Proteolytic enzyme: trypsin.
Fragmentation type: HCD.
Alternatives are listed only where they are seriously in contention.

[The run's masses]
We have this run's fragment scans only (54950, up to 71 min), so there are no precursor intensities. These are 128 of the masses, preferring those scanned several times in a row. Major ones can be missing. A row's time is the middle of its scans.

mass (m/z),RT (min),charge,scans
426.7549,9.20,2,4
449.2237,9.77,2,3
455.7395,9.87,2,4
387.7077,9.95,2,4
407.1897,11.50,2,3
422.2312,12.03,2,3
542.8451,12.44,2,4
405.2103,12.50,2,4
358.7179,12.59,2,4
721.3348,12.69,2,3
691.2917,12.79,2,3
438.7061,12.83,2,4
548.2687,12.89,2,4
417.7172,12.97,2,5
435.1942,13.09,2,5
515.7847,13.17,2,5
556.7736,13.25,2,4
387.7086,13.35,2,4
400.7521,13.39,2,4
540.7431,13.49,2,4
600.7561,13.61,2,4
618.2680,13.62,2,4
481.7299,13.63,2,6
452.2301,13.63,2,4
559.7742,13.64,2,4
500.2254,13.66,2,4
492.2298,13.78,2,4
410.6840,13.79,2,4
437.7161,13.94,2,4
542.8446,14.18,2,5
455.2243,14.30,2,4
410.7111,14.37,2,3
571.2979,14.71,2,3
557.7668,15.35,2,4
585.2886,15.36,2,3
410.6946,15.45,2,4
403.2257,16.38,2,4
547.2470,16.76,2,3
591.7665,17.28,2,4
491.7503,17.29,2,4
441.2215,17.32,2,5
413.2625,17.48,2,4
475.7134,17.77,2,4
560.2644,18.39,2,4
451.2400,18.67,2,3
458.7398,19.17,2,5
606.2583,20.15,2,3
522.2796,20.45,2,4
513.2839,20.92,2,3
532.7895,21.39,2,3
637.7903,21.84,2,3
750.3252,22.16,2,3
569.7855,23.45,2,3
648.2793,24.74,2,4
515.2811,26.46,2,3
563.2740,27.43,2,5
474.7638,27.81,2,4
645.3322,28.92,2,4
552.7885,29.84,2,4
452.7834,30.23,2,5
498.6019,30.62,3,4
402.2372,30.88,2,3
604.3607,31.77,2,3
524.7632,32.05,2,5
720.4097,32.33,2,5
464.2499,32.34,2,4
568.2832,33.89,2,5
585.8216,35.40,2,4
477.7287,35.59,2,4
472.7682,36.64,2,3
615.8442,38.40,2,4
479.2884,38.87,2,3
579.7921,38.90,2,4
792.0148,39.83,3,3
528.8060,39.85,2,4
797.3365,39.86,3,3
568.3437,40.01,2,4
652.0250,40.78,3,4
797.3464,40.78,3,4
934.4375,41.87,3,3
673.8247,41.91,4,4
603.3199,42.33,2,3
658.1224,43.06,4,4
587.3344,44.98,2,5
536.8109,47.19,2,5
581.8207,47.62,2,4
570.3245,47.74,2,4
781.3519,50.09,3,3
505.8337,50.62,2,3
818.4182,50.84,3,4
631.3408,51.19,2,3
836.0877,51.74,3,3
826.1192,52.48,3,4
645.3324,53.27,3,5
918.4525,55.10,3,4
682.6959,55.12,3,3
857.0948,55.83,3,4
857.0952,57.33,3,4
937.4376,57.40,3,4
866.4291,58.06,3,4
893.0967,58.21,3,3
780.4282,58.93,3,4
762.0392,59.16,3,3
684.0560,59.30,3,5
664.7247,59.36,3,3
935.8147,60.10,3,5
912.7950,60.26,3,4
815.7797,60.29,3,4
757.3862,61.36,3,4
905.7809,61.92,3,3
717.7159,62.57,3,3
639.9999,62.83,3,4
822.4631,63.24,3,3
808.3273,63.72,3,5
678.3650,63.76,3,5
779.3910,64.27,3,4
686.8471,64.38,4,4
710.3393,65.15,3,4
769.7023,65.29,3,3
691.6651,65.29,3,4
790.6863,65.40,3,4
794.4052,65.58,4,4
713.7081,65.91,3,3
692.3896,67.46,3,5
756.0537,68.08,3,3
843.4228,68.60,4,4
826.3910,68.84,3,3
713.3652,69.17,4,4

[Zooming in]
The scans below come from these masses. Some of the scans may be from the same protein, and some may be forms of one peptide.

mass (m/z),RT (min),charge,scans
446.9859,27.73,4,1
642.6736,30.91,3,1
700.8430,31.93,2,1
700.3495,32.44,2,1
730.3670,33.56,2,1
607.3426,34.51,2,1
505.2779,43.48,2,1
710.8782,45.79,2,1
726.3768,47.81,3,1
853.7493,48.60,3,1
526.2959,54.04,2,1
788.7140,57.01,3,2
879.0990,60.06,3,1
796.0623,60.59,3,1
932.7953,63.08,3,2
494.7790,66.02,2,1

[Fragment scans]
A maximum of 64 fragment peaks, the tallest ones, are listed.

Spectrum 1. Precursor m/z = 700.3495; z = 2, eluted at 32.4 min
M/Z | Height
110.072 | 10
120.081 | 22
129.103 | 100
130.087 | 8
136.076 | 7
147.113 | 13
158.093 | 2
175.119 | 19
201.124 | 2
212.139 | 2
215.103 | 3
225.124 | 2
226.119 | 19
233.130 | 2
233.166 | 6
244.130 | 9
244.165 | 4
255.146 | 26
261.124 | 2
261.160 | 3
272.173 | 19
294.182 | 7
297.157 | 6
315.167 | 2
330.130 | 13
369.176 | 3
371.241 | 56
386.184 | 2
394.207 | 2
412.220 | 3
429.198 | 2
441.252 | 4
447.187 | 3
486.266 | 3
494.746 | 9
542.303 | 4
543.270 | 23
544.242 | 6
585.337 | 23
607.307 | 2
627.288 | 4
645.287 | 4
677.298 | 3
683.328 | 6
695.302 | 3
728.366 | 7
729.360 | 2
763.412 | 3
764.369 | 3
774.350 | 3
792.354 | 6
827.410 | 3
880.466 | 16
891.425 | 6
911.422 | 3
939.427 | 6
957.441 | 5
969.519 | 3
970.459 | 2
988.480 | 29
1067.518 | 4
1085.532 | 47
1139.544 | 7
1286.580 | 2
Matches:
1) ADKPPYGETFFK 99%
Fragment matches:
mz,ion
120.081,imm. F
129.103,y1-H2O
130.087,y1-NH3
136.076,imm. Y
147.113,y1
294.182,y2
297.157,b3-H2O
315.167,b3
394.207,b4-H2O
412.220,b4
441.252,y3
447.187,PYGE internal
494.746,y8++
542.303,y4
543.270,y9++
544.242,PPYGE internal
645.287,PPYGET internal
695.302,PYGETF internal
728.366,y6
729.360,b7
891.425,y7
970.459,y8-H2O
988.480,y8
1067.518,y9-H2O
1085.532,y9

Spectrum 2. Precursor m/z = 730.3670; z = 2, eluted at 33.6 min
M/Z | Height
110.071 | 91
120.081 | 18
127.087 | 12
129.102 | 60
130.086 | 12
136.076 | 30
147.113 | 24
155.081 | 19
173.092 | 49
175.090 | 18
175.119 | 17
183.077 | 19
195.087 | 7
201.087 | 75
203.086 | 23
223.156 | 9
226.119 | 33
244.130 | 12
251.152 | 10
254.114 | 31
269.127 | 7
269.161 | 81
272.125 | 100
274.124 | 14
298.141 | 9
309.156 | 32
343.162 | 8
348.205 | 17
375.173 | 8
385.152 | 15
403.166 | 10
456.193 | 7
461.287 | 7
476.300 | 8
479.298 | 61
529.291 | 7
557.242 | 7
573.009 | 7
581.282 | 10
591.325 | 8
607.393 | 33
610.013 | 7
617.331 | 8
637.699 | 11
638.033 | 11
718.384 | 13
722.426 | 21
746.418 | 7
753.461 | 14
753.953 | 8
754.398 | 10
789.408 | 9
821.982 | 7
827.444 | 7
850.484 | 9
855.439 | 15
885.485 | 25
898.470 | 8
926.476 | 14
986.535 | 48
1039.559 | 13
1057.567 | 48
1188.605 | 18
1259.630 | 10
Matches:
1) EAAMATYDKPIHI 99%
Fragment matches:
mz,ion
110.071,imm. H
136.076,imm. Y
173.092,a2
175.090,AM-CO internal
183.077,b2-H2O
201.087,b2
203.086,AM internal
244.130,a3
251.152,y2-H2O
254.114,b3-H2O
269.161,y2
272.125,b3
274.124,AAM internal
348.205,PIH internal
375.173,a4
385.152,b4-H2O
403.166,b4
456.193,b5-H2O
461.287,y4-H2O
476.300,KPIH internal
479.298,y4
529.291,y9++
557.242,b6-H2O
607.393,y5
722.426,y6
885.485,y7
986.535,y8
1039.559,y9-H2O
1057.567,y9
1188.605,y10

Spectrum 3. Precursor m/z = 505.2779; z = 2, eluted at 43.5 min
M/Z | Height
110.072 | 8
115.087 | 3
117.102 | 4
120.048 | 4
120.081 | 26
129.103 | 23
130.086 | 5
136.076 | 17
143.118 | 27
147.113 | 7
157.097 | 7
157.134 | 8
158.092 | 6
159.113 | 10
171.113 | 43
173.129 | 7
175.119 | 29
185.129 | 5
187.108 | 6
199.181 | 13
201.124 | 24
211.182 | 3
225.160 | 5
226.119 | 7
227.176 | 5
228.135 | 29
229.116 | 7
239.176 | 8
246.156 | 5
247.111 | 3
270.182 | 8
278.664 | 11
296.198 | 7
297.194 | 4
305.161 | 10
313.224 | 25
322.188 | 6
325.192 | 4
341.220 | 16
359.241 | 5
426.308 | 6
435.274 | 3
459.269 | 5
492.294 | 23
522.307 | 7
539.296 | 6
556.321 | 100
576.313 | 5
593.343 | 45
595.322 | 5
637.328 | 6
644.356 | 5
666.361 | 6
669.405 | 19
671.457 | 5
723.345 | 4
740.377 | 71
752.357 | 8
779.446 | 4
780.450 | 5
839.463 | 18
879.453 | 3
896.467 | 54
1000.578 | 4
Matches:
1) LGVM(+15.99)LSAFR 90%
Fragment matches:
mz,ion
120.081,imm. F
143.118,a2
158.092,y1-NH3
171.113,b2
175.119,y1
270.182,b3
305.161,y2-NH3
322.188,y2
576.313,y5-NH3
593.343,y5
723.345,y6-NH3
740.377,y6
896.467,y8

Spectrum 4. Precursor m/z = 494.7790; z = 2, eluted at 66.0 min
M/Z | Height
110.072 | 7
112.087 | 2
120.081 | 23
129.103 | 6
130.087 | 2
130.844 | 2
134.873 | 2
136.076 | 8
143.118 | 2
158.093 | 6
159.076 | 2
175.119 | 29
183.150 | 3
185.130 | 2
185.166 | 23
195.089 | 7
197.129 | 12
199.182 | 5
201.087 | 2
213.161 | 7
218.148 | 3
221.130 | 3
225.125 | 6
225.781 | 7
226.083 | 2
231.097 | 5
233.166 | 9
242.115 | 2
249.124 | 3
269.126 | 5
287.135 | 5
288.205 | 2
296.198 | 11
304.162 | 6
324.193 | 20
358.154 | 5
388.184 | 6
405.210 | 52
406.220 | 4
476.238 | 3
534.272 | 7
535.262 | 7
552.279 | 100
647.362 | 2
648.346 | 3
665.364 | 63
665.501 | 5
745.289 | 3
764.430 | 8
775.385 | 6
Matches:
1) (-17.03)-QLVLFTER 99%
Fragment matches:
mz,ion
112.087,imm. R-NH3
120.081,imm. F
158.093,y1-NH3
175.119,y1
185.166,LV-CO internal
197.129,a2
213.161,LV internal
221.130,FT-CO internal
225.125,b2
231.097,TE internal
249.124,FT internal
287.135,y2-NH3
296.198,a3
304.162,y2
324.193,b3
388.184,y3-NH3
405.210,y3
534.272,y4-H2O
552.279,y4
665.364,y5
764.430,y6

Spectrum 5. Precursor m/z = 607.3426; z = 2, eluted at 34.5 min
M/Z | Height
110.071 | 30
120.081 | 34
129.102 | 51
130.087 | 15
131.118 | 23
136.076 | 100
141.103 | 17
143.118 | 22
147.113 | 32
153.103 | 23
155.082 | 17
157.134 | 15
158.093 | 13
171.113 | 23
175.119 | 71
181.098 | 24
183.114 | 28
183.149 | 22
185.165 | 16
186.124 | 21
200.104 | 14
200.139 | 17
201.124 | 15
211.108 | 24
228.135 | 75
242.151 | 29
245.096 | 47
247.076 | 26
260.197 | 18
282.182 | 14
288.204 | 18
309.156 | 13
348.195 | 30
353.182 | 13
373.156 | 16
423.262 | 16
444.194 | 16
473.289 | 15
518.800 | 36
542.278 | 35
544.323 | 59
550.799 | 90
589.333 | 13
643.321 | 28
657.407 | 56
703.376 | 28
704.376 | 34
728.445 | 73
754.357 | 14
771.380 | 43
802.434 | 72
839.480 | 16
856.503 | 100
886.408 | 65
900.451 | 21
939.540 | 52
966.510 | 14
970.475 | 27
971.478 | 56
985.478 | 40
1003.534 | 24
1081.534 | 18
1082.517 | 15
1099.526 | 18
Matches:
1) IPM(+15.99)QAIANALR 99%
Fragment matches:
mz,ion
158.093,y1-NH3
175.119,y1
183.149,a2
288.204,y2
373.156,PM(+15.99)Q internal
444.194,PM(+15.99)QA internal
473.289,y4
518.800,y10-CH4SO++
544.323,y5
550.799,y10++
657.407,y6
728.445,y7
839.480,y8-NH3
856.503,y8
939.540,y9-CH4SO
1003.534,y9

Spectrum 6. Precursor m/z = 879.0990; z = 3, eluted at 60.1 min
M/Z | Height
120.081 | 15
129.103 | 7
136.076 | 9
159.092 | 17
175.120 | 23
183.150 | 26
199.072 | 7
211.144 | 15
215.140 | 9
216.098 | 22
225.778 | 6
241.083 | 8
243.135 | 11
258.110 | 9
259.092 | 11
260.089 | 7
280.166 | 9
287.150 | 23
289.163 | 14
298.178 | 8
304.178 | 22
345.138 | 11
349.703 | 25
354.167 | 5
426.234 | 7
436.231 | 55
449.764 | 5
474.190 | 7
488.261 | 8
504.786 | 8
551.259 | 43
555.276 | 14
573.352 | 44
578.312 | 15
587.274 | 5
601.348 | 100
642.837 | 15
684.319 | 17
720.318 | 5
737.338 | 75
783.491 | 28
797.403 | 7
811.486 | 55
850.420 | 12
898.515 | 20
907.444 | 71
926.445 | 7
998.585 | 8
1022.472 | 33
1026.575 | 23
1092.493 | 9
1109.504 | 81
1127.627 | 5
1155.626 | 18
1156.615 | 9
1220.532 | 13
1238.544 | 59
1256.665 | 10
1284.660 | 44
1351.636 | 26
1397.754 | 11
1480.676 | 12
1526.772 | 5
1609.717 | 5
Matches:
1) FRPSIPISQEELESDGLWDFNR 75%
2) something else 25%
Fragment matches:
mz,ion
120.081,imm. F
159.092,imm. W
175.120,y1
183.150,IP-CO internal
211.144,IP internal
215.140,EL-CO internal
216.098,SQ internal
241.083,EE-H2O internal
243.135,EL internal
258.110,QE internal
259.092,EE internal
260.089,SDG internal
280.166,PSI-H2O internal
287.150,b2-NH3
289.163,y2
298.178,PSI internal
304.178,b2
349.703,b6++
426.234,PISQ internal
436.231,y3
449.764,b8++
488.261,b4
504.786,b9-H2O++
551.259,y4
555.276,PISQE internal
573.352,a5
578.312,b10++
601.348,b5
642.837,b11++
684.319,PISQEE internal
720.318,y5-NH3
737.338,y5
783.491,a7
811.486,b7
850.420,y6
898.515,b8
907.444,y7
998.585,a9
1022.472,y8
1026.575,b9
1109.504,y9
1127.627,a10
1155.626,b10
1220.532,y10-H2O
1238.544,y10
1256.665,a11
1284.660,b11
1351.636,y11
1397.754,b12
1480.676,y12
1609.717,y13

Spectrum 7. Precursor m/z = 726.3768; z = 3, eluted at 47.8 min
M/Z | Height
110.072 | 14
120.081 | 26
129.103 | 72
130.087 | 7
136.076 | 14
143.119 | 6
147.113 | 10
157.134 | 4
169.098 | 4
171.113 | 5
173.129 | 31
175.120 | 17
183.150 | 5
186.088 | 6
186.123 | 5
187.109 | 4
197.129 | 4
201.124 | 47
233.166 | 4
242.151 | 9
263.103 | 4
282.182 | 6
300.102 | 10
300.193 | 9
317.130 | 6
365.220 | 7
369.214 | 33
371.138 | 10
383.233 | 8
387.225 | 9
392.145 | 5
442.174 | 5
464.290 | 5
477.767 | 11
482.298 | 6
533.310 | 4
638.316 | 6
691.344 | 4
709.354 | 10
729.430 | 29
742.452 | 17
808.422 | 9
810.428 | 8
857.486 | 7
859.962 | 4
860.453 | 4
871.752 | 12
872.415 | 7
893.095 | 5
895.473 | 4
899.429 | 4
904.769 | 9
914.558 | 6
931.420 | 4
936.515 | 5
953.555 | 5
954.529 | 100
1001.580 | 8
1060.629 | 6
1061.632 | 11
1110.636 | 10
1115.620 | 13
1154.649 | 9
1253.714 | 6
Matches:
1) QGMAAVFDEINSGKPVTSGLR 90%
Fragment matches:
mz,ion
120.081,imm. F
175.120,y1
186.088,b2
242.151,AAV internal
300.102,b3-NH3
317.130,b3
365.220,y7++
371.138,b4-NH3
392.145,FDE internal
442.174,b5-NH3
533.310,y5
729.430,y7
810.428,y15++
859.962,y16++
895.473,y17++
914.558,y9
1001.580,y10
1115.620,y11

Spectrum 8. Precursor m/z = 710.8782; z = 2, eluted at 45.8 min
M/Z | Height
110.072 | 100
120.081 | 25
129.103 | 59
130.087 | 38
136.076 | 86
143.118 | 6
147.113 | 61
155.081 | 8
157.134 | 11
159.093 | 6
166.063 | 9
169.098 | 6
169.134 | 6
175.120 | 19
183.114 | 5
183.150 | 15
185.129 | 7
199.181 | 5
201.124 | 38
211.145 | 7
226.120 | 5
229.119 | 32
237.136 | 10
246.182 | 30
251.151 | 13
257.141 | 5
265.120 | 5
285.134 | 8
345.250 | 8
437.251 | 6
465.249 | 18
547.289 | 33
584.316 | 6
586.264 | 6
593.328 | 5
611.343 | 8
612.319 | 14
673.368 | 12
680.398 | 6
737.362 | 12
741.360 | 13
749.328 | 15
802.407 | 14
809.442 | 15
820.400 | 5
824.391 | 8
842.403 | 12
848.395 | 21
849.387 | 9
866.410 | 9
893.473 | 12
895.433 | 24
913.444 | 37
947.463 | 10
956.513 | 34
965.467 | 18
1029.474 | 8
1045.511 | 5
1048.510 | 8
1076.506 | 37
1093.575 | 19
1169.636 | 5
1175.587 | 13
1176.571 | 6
Matches:
1) DLVHFETAYVVK 99%
Fragment matches:
mz,ion
110.072,imm. H
120.081,imm. F
129.103,y1-H2O
130.087,y1-NH3
136.076,imm. Y
147.113,y1
201.124,a2
229.119,b2
237.136,VH internal
246.182,y2
257.141,HF-CO internal
285.134,HF internal
345.250,y3
437.251,a4
465.249,b4
547.289,y9++
584.316,a5
612.319,b5
680.398,y6
741.360,b6
809.442,y7
824.391,b7-H2O
842.403,b7
895.433,b8-H2O
913.444,b8
956.513,y8
1048.510,a9
1076.506,b9
1093.575,y9
1175.587,b10

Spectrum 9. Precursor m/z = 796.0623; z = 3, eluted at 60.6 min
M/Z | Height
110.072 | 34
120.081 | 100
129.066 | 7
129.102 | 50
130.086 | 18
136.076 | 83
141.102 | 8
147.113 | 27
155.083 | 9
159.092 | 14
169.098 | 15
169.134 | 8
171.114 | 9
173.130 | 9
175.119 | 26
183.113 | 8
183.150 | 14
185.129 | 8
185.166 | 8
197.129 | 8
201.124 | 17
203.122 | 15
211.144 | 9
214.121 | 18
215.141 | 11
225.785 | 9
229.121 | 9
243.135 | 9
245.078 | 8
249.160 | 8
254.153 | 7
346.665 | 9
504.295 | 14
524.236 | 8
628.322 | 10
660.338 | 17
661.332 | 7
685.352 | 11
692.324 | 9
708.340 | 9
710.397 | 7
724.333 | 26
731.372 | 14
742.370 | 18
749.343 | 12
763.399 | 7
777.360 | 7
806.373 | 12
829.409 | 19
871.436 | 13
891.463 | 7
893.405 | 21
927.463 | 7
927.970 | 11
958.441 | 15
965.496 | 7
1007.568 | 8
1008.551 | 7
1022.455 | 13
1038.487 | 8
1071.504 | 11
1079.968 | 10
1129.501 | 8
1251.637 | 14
Matches:
1) EDPSLKPILEEIESGGPAAMM(+15.99)R 45%
2) EDPSLKPILEEIESGGPAAM(+15.99)MR 45%
Same sequence; the site is what is uncertain.
Fragment matches (best match):
mz,ion
175.119,y1
245.078,b2
346.665,y6++
524.236,y4
628.322,y6-CH4SO
685.352,y7-CH4SO
692.324,y6
742.370,y8-CH4SO
749.343,y7
806.373,y8
893.405,y9
958.441,y10-CH4SO
1022.455,y10
1251.637,b11

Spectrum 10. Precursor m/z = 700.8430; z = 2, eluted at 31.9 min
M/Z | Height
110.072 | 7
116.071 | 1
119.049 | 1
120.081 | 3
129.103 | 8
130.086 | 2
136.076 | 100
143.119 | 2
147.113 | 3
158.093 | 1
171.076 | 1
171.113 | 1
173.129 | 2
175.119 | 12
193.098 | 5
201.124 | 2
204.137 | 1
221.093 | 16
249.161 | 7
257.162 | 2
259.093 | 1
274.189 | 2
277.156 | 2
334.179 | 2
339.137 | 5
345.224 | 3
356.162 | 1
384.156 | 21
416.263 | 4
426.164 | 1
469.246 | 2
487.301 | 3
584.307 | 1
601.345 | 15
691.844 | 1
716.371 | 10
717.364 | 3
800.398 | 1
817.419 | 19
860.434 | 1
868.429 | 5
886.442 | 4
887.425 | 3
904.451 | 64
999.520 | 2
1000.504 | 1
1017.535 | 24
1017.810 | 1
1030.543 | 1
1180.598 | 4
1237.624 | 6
Matches:
1) YGYLSTDNAAAVR 99%
Fragment matches:
mz,ion
136.076,imm. Y
143.119,AV-CO internal
158.093,y1-NH3
171.113,AV internal
173.129,LS-CO internal
175.119,y1
193.098,a2
201.124,LS internal
221.093,b2
249.161,YL-CO internal
257.162,y2-NH3
274.189,y2
277.156,YL internal
334.179,GYL internal
345.224,y3
356.162,a3
384.156,b3
416.263,y4
487.301,y5
601.345,y6
691.844,precursor-H2O++
716.371,y7
800.398,y8-NH3
817.419,y8
886.442,y9-H2O
887.425,y9-NH3
904.451,y9
999.520,y10-H2O
1000.504,y10-NH3
1017.535,y10
1180.598,y11
1237.624,y12

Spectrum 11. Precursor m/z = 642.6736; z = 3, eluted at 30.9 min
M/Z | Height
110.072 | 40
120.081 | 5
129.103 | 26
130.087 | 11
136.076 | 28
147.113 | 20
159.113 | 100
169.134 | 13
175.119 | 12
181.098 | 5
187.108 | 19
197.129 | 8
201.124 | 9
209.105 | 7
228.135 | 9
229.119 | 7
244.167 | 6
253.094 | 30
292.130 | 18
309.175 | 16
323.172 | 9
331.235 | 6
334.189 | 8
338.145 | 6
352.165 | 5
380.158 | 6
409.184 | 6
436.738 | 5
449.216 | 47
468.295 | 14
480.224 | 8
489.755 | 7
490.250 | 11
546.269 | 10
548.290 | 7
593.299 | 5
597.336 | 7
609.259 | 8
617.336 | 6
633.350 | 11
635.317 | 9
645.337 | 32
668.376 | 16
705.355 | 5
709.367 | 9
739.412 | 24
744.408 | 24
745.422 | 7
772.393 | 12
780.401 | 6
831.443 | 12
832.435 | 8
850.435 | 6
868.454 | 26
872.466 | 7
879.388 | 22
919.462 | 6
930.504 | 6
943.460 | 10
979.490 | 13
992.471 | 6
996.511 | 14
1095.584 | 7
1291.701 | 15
Matches:
1) SVPVHDPVVQEAAEHAIK 99%
Fragment matches:
mz,ion
110.072,imm. H
129.103,y1-H2O
130.087,y1-NH3
147.113,y1
159.113,a2
169.134,VP-CO internal
187.108,b2
197.129,VP internal
209.105,HA internal
228.135,VQ internal
253.094,HD internal
331.235,y3
334.189,PVH internal
338.145,AEH internal
352.165,VHD internal
409.184,AAEH internal
449.216,PVHD internal
468.295,y4
489.755,y9-H2O++
490.250,y9-NH3++
546.269,PVHDP internal
548.290,y10++
597.336,y5
635.317,b6
645.337,PVHDPV internal
668.376,y6
739.412,y7
772.393,y14++
831.443,b8
850.435,y8-H2O
868.454,y8
930.504,b9
979.490,y9-NH3
996.511,y9
1095.584,y10
1291.701,y12

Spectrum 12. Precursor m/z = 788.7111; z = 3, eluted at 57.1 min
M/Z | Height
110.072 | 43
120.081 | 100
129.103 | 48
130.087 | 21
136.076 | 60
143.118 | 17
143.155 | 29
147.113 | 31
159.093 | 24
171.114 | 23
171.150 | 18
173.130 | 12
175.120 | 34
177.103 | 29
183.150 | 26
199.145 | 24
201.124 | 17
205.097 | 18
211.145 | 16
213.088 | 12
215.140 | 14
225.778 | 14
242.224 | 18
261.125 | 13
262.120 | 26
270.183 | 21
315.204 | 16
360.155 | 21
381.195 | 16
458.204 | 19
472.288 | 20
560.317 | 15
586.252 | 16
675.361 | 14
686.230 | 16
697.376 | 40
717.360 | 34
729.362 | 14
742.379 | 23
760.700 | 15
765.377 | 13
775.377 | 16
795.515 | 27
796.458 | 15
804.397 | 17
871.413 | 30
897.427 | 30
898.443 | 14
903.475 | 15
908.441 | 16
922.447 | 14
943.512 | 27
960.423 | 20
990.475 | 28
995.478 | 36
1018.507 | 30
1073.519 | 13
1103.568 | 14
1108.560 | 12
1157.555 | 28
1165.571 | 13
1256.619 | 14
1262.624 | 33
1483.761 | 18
Matches:
1) GFGFITPDDGGEDLFVHQSGIR 90%
Fragment matches:
mz,ion
110.072,imm. H
120.081,imm. F
175.120,y1
177.103,a2
205.097,b2
262.120,b3
560.317,y5
697.376,y6
765.377,y14++
871.413,y16++
943.512,y8

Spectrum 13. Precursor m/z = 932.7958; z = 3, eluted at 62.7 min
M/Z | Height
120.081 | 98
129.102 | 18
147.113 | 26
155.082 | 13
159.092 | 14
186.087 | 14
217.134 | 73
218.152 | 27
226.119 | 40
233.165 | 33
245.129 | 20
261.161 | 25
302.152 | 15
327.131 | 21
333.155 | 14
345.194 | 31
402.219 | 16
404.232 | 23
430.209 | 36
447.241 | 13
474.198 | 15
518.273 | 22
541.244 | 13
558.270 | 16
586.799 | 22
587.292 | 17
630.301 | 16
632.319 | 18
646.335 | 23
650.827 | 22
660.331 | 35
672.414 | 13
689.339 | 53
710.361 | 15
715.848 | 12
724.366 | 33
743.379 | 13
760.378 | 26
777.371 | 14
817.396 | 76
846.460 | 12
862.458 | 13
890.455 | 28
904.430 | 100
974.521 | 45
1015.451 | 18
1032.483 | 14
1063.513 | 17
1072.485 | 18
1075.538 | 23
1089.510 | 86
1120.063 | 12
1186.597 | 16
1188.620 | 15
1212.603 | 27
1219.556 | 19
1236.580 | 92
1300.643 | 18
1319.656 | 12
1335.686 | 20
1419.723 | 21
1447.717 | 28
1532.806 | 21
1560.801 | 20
Matches:
1) SGP(+15.99)YGQIFRPDNLVFGQSGAGNNWAK 20%
2) SGPYGQIFRP(+15.99)DNLVFGQSGAGNNWAK 15%
3) something else 65%
Same sequence; the site is what is uncertain.
Fragment matches (best match):
mz,ion
120.081,imm. F
129.102,y1-H2O
147.113,y1
159.092,imm. W
186.087,GQ internal
218.152,y2
233.165,IF-CO internal
261.161,IF internal
327.131,PDN internal
333.155,FGQ internal
404.232,y3
518.273,y4
632.319,y5
689.339,y6
760.378,y7
817.396,y8
904.430,y9
1015.451,y10-NH3
1032.483,y10
1072.485,y11-NH3
1089.510,y11
1219.556,y12-NH3
1236.580,y12
1560.801,b14

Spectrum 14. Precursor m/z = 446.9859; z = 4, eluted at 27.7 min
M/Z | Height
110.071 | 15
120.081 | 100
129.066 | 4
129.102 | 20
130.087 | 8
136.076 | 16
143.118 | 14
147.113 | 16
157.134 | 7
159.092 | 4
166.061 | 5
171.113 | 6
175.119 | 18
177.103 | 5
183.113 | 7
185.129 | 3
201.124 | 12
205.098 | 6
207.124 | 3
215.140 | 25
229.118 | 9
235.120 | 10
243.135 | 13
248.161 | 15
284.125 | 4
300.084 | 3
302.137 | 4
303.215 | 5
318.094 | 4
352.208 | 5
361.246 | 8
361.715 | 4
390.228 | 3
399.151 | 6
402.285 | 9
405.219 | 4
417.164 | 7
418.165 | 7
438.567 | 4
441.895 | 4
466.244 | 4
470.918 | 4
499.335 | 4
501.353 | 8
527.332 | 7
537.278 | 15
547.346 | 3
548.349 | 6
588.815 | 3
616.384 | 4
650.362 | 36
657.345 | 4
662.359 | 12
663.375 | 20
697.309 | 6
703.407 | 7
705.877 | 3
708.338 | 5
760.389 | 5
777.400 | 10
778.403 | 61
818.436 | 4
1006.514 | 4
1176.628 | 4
Matches:
1) FGAVPHGLSTDSDVVKR 99%
Fragment matches:
mz,ion
110.071,imm. H
120.081,imm. F
175.119,y1
177.103,a2
205.098,b2
284.125,SDV-H2O internal
300.084,DSD-H2O internal
302.137,SDV internal
303.215,y2
318.094,DSD internal
352.208,y6++
402.285,y3
417.164,DSDV internal
438.567,y12+++
470.918,y13+++
501.353,y4
588.815,y11++
616.384,y5
657.345,y12++
703.407,y6
705.877,y13++
818.436,y7
1006.514,y9
1176.628,y11

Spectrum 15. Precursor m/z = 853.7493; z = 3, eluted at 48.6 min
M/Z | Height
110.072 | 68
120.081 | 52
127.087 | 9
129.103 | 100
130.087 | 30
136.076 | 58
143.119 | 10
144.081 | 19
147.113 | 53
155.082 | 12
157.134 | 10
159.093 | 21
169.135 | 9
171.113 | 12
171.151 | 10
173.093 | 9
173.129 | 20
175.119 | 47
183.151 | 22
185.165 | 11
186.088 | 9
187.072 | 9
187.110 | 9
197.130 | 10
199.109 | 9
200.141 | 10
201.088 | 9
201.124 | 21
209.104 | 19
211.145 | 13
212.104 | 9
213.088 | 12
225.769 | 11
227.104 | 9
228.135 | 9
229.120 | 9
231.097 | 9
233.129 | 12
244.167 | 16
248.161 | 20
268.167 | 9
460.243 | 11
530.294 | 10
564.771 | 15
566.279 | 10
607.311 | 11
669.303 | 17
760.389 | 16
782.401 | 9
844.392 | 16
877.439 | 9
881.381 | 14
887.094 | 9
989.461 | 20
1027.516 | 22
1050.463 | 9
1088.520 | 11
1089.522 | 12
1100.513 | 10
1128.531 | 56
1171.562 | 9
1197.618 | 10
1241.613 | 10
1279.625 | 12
Matches:
1) YPIGVASEGDVTELPGTEHFPDTK 90%
Fragment matches:
mz,ion
110.072,imm. H
120.081,imm. F
129.103,y1-H2O
130.087,y1-NH3
136.076,imm. Y
147.113,y1
173.093,y3-H2O++
228.135,GVA internal
233.129,a2
248.161,y2
268.167,PIG internal
460.243,y4
530.294,b5
564.771,y10++
607.311,y5
669.303,PGTEHF internal
989.461,b10
1088.520,b11
1089.522,b11 iso1
1128.531,y10
1171.562,b12-H2O
1241.613,y11

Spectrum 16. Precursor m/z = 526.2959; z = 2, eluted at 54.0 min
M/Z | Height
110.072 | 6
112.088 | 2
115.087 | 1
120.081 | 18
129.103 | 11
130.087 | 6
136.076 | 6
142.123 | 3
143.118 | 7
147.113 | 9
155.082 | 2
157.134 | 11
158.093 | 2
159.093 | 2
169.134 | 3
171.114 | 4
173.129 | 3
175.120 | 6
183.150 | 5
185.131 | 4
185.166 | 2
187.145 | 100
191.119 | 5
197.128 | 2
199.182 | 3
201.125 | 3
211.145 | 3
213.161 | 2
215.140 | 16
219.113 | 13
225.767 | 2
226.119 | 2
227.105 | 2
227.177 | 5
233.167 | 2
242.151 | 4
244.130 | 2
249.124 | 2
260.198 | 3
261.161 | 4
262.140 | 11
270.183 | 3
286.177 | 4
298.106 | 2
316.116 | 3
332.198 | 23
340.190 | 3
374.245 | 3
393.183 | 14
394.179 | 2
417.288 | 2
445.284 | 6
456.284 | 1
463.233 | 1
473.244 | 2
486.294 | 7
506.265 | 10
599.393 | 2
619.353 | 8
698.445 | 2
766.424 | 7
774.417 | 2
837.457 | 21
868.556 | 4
Matches:
1) TIAFLLMDK 99%
Fragment matches:
mz,ion
120.081,imm. F
129.103,y1-H2O
130.087,y1-NH3
147.113,y1
157.134,IA-CO internal
185.131,IA internal
187.145,a2
191.119,AF-CO internal
197.128,b2-H2O
199.182,LL-CO internal
215.140,b2
219.113,AF internal
227.177,LL internal
233.167,FL-CO internal
244.130,y2-H2O
261.161,FL internal
262.140,y2
286.177,b3
332.198,IAF internal
374.245,FLL internal
393.183,y3
445.284,IAFL internal
473.244,LLMD internal
506.265,y4
619.353,y5
766.424,y6
837.457,y7

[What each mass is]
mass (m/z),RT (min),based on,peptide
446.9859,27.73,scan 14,FGAVPHGLSTDSDVVKR
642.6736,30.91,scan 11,SVPVHDPVVQEAAEHAIK
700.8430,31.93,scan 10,YGYLSTDNAAAVR
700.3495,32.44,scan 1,ADKPPYGETFFK
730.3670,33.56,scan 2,EAAMATYDKPIHI
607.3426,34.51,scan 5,IPM(+15.99)QAIANALR
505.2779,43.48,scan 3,LGVM(+15.99)LSAFR
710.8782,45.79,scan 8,DLVHFETAYVVK
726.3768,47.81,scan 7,QGMAAVFDEINSGKPVTSGLR
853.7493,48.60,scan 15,YPIGVASEGDVTELPGTEHFPDTK
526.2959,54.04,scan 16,TIAFLLMDK
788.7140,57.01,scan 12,GFGFITPDDGGEDLFVHQSGIR
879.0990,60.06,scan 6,FRPSIPISQEELESDGLWDFNR (uncertain)
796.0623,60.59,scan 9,EDPSLKPILEEIESGGPAAMM(+15.99)R (site uncertain)
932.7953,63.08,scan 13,SGP(+15.99)YGQIFRPDNLVFGQSGAGNNWAK (only a guess)
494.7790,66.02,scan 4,(-17.03)-QLVLFTER